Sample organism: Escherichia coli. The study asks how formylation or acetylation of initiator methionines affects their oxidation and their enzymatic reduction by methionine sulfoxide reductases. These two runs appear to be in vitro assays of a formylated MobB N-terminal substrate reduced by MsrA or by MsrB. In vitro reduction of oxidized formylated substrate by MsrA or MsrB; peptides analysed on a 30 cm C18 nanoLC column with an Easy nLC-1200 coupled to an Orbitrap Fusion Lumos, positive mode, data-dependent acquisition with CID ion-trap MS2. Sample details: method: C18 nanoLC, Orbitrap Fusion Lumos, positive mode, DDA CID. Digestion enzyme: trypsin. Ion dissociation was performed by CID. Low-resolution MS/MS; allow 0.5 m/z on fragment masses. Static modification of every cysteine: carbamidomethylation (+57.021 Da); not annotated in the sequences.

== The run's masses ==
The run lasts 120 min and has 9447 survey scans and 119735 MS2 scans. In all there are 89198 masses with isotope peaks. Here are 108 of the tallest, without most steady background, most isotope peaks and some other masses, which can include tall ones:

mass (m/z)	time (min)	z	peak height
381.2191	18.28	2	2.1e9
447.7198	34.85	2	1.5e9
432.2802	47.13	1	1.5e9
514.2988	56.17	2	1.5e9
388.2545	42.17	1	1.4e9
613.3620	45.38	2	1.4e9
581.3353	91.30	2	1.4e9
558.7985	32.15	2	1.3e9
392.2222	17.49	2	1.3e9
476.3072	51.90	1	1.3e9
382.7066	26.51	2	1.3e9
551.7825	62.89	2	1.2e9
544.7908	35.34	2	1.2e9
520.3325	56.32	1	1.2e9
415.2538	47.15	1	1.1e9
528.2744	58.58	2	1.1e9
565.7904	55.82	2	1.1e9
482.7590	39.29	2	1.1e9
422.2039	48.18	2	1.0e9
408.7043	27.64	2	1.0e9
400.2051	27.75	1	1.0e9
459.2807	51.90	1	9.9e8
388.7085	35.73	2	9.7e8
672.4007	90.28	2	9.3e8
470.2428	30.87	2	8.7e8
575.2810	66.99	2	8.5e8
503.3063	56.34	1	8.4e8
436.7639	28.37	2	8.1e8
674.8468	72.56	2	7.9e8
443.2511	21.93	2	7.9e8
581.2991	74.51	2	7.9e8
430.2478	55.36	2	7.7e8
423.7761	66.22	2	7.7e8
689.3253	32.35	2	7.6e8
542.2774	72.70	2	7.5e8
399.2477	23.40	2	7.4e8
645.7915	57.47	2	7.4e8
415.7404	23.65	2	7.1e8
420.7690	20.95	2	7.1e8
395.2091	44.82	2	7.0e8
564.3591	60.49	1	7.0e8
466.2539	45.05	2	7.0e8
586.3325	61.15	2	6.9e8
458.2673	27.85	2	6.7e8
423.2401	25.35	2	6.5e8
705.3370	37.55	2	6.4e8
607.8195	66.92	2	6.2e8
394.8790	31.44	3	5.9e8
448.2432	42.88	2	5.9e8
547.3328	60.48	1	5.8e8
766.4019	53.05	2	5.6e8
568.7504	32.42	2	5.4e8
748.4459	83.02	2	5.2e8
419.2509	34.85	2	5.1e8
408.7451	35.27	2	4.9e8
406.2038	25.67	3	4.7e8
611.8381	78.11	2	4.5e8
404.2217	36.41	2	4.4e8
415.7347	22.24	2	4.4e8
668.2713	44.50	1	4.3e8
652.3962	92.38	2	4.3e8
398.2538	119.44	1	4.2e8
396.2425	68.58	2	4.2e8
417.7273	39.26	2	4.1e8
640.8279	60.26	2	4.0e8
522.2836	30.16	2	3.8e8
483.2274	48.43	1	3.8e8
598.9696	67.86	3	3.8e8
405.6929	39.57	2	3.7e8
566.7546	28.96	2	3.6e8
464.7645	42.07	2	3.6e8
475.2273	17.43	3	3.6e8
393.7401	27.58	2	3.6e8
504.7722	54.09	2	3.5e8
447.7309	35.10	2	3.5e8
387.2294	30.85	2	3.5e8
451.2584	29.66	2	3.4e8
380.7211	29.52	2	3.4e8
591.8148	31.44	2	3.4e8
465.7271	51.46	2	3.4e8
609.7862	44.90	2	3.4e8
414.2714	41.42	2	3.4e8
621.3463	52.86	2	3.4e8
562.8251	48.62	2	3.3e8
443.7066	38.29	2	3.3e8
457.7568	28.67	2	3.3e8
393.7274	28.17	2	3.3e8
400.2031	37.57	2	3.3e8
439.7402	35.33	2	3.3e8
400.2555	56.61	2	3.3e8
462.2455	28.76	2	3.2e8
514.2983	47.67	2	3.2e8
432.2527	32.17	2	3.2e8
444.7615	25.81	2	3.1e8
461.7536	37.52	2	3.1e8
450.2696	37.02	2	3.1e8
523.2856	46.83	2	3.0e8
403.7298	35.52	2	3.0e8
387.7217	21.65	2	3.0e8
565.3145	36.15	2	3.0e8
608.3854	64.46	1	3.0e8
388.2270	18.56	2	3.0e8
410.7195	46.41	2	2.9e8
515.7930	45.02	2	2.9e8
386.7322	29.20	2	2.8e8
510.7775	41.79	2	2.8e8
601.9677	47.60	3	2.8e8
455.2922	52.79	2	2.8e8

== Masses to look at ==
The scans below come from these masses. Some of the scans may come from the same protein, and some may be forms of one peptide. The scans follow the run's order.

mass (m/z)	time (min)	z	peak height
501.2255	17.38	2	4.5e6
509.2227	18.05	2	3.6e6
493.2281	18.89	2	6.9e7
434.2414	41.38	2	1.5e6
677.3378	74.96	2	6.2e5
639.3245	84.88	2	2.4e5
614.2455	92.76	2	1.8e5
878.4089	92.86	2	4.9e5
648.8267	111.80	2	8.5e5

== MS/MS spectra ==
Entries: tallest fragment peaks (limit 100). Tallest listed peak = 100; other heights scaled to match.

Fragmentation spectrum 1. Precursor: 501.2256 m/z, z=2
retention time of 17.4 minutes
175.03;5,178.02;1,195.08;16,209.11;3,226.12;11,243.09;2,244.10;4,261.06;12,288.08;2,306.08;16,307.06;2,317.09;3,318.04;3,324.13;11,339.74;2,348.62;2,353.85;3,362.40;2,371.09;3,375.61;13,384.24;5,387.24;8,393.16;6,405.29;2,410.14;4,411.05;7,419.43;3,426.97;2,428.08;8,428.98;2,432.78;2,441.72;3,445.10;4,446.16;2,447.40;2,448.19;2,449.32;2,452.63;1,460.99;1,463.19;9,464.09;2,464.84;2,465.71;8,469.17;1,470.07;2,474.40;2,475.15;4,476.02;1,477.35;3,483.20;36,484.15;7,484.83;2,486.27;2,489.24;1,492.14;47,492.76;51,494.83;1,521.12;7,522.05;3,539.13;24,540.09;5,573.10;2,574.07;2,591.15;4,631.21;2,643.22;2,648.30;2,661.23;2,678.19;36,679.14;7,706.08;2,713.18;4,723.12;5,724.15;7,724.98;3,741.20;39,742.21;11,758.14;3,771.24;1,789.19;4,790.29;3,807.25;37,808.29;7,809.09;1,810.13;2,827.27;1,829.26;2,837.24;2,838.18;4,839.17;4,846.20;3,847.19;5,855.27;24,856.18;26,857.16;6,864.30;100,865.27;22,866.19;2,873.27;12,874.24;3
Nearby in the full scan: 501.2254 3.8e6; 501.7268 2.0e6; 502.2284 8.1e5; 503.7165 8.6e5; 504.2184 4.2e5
Best candidate: HGESQW(+15.99)NK (0.90)
Source protein: 2,3-bisphosphoglycerate-dependent phosphoglycerate mutase (gpmA, P62709)
Fragment annotation: 195.08: b2; 244.10: y2-NH3; 261.06: y2; 306.08: b3-H2O; 324.13: b3; 393.16: b4-H2O; 411.05: b4; 428.08: b7²⁺; 445.10: y3-H2O; 463.19: y3; 464.09: y3 isotope; 492.14: prec-H2O²⁺; 521.12: b5-H2O; 539.13: b5; 540.09: b5 isotope; 591.15: y4; 661.23: y5-NH3; 678.19: y5; 679.14: y5 isotope; 713.18: a6; 723.12: b6-H2O; 724.15: b6-NH3; 724.98: b6-NH3 isotope; 741.20: b6; 742.21: b6 isotope; 789.19: y6-H2O; 807.25: y6; 808.29: y6 isotope; 838.18: b7-NH3; 846.20: y7-H2O; 855.27: b7; 864.30: y7; 865.27: y7 isotope

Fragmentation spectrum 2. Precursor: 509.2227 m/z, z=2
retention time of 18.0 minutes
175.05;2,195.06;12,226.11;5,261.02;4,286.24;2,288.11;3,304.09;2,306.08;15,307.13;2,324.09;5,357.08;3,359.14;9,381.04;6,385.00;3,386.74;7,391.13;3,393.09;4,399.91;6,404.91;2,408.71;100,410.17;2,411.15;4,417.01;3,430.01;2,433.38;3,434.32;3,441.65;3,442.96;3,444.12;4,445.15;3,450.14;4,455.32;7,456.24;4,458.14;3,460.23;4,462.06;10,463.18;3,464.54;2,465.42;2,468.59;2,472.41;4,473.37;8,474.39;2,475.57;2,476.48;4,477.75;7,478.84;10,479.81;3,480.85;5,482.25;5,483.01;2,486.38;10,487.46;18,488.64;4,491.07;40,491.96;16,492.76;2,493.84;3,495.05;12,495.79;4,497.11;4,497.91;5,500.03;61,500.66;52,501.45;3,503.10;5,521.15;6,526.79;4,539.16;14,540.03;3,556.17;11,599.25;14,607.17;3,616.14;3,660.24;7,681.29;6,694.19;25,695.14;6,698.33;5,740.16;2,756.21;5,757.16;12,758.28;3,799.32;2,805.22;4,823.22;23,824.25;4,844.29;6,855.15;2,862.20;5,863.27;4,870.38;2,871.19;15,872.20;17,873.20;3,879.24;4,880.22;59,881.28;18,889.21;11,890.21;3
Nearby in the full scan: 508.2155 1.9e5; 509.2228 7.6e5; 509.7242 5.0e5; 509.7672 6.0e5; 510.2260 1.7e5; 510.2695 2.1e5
Against scan 1, this peptide measures about 15.99 Da heavier. Recurring here: scan 1's b2, b3, b5 and y2. Shifted by that mass: that scan's b6 to 757.16, b7 to 871.19, y4 to 607.17, y5 to 694.19, y6 to 823.22.
Best candidate: HGESQW(+31.99)NK (0.90)
Source protein: 2,3-bisphosphoglycerate-dependent phosphoglycerate mutase (gpmA, P62709)
Fragment annotation: 195.06: b2; 261.02: y2; 306.08: b3-H2O; 324.09: b3; 393.09: b4-H2O; 462.06: y3-NH3; 463.18: y3-NH3 isotope; 500.03: prec-H2O²⁺; 521.15: b5-H2O; 539.16: b5; 540.03: b5 isotope; 607.17: y4; 694.19: y5; 695.14: y5 isotope; 740.16: b6-NH3; 757.16: b6; 758.28: b6 isotope; 805.22: y6-H2O; 823.22: y6; 824.25: y6 isotope; 871.19: b7; 880.22: y7; 881.28: y7 isotope

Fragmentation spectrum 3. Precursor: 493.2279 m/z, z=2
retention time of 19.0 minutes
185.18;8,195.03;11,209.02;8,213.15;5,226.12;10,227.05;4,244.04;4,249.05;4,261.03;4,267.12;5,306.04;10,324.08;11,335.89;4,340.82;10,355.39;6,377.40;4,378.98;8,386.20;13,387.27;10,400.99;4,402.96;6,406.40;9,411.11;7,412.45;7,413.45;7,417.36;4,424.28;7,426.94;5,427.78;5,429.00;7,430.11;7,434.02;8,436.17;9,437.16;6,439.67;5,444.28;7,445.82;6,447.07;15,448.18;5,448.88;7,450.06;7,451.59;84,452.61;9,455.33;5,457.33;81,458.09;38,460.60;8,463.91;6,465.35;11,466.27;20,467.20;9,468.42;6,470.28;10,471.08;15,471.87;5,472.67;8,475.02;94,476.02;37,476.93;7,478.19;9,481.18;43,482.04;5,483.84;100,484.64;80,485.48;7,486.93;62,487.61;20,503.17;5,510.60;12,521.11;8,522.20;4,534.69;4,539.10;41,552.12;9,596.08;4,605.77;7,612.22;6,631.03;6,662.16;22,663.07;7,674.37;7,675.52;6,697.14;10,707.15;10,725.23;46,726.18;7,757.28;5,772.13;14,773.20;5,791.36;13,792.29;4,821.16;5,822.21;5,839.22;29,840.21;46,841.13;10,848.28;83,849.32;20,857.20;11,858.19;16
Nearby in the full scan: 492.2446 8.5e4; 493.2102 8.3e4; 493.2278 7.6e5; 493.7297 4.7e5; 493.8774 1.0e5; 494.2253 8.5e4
Against scan 1, the neutral mass is about 16.00 Da lighter. The peaks in common include scan 1's b2, b3, b4, b5 and y2. Shifted by that mass: scan 1's b6 to 725.23, b7 to 839.22, y3 to 447.07, y5 to 662.16, y6 to 791.36.
Best candidate: HGESQWNK (0.99)
Source protein: 2,3-bisphosphoglycerate-dependent phosphoglycerate mutase (gpmA, P62709)
Fragment annotation: 195.03: b2; 244.04: y2-NH3; 261.03: y2; 306.04: b3-H2O; 324.08: b3; 411.11: b4; 447.07: y3; 448.18: y3 isotope; 483.84: prec-H2O²⁺; 521.11: b5-H2O; 539.10: b5; 662.16: y5; 663.07: y5 isotope; 707.15: b6-H2O; 725.23: b6; 726.18: b6 isotope; 791.36: y6; 792.29: y6 isotope; 821.16: b7-H2O; 839.22: b7; 848.28: y7; 849.32: y7 isotope

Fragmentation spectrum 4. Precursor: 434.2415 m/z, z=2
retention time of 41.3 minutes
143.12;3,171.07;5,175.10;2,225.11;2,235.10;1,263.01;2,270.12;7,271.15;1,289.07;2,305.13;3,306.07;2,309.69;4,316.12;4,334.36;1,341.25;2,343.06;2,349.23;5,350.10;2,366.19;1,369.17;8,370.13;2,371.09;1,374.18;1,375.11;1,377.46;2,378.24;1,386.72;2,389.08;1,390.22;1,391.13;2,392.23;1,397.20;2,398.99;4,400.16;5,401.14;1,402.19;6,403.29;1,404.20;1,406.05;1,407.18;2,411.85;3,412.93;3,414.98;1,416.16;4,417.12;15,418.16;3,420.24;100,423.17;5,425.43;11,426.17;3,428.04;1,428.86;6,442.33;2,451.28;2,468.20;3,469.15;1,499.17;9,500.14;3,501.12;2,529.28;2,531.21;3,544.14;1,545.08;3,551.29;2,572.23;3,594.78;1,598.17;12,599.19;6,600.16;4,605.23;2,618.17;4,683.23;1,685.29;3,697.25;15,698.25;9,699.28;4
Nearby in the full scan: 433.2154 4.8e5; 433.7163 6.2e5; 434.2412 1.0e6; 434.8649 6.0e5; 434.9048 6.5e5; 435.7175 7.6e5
Best candidate: GLVVVHPM(+15.99) (0.95)
Source protein: Uncharacterized protein YibL (yibL, P0ADL0)
Fragment annotation: 143.12: a2; 171.07: b2; 270.12: b3; 369.17: b4; 370.13: b4 isotope; 400.16: y3; 401.14: y3 isotope; 425.43: prec-H2O²⁺; 468.20: b5; 469.15: b5 isotope; 499.17: y4; 500.14: y4 isotope; 598.17: y5; 599.19: y5 isotope; 697.25: y6; 698.25: y6 isotope

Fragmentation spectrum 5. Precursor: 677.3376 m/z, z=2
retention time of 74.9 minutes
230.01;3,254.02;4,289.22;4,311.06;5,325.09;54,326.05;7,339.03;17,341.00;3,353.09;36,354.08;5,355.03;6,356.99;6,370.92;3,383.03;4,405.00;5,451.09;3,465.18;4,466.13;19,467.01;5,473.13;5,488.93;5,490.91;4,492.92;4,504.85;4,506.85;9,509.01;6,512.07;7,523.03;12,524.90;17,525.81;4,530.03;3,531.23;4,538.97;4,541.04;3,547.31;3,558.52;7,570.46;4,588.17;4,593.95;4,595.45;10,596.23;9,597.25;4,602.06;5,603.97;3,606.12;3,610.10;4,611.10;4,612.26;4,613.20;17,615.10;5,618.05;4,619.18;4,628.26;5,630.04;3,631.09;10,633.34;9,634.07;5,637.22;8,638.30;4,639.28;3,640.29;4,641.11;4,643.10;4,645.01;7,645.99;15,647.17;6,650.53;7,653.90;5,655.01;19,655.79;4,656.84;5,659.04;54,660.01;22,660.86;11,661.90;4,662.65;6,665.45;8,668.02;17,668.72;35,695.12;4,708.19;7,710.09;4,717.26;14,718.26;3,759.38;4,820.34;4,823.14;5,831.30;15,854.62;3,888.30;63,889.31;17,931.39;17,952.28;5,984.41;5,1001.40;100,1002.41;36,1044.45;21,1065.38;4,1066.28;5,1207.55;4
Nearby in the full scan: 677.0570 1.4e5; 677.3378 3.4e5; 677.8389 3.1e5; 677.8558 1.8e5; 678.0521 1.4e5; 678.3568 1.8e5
Best candidate: (+26.02)-YYLGNADEIAAK (0.85)
Source protein: 2,3-bisphosphoglycerate-dependent phosphoglycerate mutase (gpmA, P62709)
Fragment annotation: 289.22: y3; 325.09: a2; 353.09: b2; 354.08: b2 isotope; 466.13: b3; 467.01: b3 isotope; 523.03: b4; 531.23: y5; 619.18: b5-H2O; 628.26: y6-H2O; 637.22: b5; 638.30: b5 isotope; 668.02: prec-H2O²⁺; 708.19: b6; 717.26: y7; 718.26: y7 isotope; 831.30: y8; 888.30: y9; 889.31: y9 isotope; 952.28: b8; 984.41: y10-NH3; 1001.40: y10; 1002.41: y10 isotope; 1065.38: b9; 1207.55: b11

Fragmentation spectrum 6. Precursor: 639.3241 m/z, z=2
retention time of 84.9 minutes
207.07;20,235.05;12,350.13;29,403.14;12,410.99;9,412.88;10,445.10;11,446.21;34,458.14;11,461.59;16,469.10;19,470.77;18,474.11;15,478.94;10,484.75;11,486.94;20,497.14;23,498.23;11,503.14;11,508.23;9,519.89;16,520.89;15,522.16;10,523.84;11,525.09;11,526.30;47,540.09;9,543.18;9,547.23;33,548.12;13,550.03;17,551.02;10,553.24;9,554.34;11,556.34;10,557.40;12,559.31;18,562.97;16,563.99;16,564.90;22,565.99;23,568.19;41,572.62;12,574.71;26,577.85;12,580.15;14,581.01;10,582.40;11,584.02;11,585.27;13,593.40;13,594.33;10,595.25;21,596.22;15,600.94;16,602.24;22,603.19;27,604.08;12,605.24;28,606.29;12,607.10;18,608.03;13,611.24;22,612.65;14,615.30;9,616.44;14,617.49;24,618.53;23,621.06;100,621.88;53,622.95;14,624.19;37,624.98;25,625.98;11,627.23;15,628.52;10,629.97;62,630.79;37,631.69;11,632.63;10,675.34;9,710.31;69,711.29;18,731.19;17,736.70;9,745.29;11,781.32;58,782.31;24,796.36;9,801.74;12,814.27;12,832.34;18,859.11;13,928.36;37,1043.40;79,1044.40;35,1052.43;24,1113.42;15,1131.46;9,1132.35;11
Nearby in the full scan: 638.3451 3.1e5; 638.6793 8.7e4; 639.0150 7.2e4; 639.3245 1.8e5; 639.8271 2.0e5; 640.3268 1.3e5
Best candidate: SFDFAYTSVLK (0.99)
Source protein: 2,3-bisphosphoglycerate-dependent phosphoglycerate mutase (gpmA, P62709)
Fragment annotation: 207.07: a2; 235.05: b2; 350.13: b3; 446.21: y4; 469.10: a4; 497.14: b4; 547.23: y5; 548.12: y5 isotope; 568.19: b5; 629.97: prec-H2O²⁺; 710.31: y6; 711.29: y6 isotope; 731.19: b6; 781.32: y7; 782.31: y7 isotope; 814.27: b7-H2O; 832.34: b7; 928.36: y8; 1043.40: y9; 1044.40: y9 isotope; 1113.42: b10-H2O; 1131.46: b10

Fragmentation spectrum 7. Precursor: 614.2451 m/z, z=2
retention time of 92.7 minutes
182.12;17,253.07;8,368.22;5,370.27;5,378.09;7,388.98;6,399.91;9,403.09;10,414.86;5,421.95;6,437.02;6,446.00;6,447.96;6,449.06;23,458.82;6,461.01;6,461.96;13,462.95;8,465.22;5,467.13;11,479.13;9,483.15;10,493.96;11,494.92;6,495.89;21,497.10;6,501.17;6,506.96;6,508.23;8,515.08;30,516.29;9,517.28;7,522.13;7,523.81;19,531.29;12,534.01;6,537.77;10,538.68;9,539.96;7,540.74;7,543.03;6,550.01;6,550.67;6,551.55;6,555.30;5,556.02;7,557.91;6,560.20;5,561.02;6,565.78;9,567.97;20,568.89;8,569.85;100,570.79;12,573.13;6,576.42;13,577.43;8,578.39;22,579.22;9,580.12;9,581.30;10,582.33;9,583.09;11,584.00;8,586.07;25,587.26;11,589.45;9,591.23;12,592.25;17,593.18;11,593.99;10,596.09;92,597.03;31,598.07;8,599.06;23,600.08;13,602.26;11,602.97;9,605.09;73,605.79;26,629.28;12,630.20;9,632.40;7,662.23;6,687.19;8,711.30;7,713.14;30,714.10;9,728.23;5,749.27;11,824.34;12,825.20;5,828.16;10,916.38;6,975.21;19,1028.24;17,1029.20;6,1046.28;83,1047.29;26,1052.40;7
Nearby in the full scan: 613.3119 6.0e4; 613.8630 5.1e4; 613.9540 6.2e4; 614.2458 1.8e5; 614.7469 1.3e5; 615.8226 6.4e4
Best candidate: EEGYSFDFAY (0.99)
Source protein: 2,3-bisphosphoglycerate-dependent phosphoglycerate mutase (gpmA, P62709)
Fragment annotation: 182.12: y1; 253.07: y2; 461.01: b4-H2O; 479.13: b4; 515.08: y4; 605.09: prec-H2O²⁺; 662.23: y5; 713.14: b6; 714.10: b6 isotope; 749.27: y6; 828.16: b7; 975.21: b8; 1028.24: b9-H2O; 1029.20: b9-H2O isotope; 1046.28: b9; 1047.29: b9 isotope

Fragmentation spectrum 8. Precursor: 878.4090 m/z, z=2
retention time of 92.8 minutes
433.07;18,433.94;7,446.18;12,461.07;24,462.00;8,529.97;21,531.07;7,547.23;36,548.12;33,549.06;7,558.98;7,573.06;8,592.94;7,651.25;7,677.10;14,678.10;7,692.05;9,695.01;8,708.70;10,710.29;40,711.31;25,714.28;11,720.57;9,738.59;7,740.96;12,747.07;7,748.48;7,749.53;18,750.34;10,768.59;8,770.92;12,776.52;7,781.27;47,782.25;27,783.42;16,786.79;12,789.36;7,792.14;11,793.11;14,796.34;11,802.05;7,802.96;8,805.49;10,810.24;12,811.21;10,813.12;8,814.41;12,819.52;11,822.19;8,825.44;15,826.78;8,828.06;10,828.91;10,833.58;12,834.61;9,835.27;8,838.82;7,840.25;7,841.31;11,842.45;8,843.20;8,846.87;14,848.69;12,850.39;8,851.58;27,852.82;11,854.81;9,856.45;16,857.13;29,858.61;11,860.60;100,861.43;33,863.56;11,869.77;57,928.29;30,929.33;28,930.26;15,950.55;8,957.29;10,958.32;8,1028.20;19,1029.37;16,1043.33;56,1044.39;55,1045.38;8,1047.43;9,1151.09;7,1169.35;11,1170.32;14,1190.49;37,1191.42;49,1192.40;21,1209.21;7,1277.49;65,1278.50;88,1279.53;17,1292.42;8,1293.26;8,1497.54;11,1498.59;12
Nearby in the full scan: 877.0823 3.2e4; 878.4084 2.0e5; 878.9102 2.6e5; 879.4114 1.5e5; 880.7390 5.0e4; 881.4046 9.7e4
Against scan 6, the neutral mass is about 478.17 Da heavier. The peaks in common include that scan's y4, y5, y6, y7, y8 and y9. Shifted by that mass: that scan's b6 to 1209.21 (b10 here).
Best candidate: EEGYSFDFAYTSVLK (0.99)
Source protein: 2,3-bisphosphoglycerate-dependent phosphoglycerate mutase (gpmA, P62709)
Fragment annotation: 446.18: y4; 461.07: b4-H2O; 462.00: b4-H2O isotope; 547.23: y5; 710.29: y6; 781.27: y7; 782.25: y7 isotope; 810.24: b7-H2O; 928.29: y8; 957.29: b8-H2O; 958.32: b8-H2O isotope; 1028.20: b9-H2O; 1029.37: b9-H2O isotope; 1043.33: y9; 1190.49: y10; 1191.42: b10-H2O; 1192.40: b10-H2O isotope; 1209.21: b10; 1277.49: y11; 1292.42: b11-H2O; 1293.26: b11-H2O isotope; 1497.54: y13; 1498.59: y13 isotope

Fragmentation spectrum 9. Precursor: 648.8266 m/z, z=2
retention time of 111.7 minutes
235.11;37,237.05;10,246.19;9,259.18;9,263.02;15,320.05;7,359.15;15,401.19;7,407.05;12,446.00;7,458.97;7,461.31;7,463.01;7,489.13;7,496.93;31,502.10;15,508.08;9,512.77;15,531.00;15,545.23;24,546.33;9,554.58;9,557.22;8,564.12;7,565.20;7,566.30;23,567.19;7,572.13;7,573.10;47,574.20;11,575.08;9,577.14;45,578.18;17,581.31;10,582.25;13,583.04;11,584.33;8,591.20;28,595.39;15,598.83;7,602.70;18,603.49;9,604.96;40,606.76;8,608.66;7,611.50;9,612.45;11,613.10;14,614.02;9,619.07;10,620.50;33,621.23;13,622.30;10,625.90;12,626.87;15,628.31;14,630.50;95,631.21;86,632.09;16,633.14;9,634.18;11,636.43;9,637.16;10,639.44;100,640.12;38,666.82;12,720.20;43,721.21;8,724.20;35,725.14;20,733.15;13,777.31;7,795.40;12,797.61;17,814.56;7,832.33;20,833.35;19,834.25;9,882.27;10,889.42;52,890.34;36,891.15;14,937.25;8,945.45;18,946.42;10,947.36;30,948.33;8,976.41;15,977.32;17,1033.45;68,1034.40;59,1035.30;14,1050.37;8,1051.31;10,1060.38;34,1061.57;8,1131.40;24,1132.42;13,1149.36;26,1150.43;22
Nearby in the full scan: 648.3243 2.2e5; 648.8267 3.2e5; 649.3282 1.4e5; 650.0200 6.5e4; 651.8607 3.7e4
Best candidate: TDPTSAFGGIIAF (0.90)
Source protein: Bifunctional purine biosynthesis protein PurH (purH, P15639)
Fragment annotation: 237.05: y2; 463.01: y4; 502.10: b5; 573.10: b6; 574.20: b6 isotope; 577.14: y6; 578.18: y6 isotope; 639.44: prec-H2O²⁺; 720.20: b7; 721.21: b7 isotope; 724.20: y7; 725.14: y7 isotope; 795.40: y8; 882.27: y9; 947.36: b10; 948.33: b10 isotope; 1060.38: b11; 1061.57: b11 isotope; 1131.40: b12; 1132.42: b12 isotope

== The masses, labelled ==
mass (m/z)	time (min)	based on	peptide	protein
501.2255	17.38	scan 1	HGESQW(+15.99)NK	gpmA
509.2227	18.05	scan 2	HGESQW(+31.99)NK	gpmA
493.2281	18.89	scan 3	HGESQWNK	gpmA
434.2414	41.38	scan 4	GLVVVHPM(+15.99)	yibL
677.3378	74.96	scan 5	(+26.02)-YYLGNADEIAAK	gpmA
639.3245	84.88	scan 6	SFDFAYTSVLK	gpmA
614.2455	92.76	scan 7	EEGYSFDFAY	gpmA
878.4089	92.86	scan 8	EEGYSFDFAYTSVLK	gpmA
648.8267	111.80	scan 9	TDPTSAFGGIIAF	purH

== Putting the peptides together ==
- Scans 1, 2, 3, 5, 6, 7 and 8: 5 peptides of 2,3-bisphosphoglycerate-dependent phosphoglycerate mutase (gpmA, P62709). These scans cover residues 11-18, 47-61 and 228-239 of its 250 residues.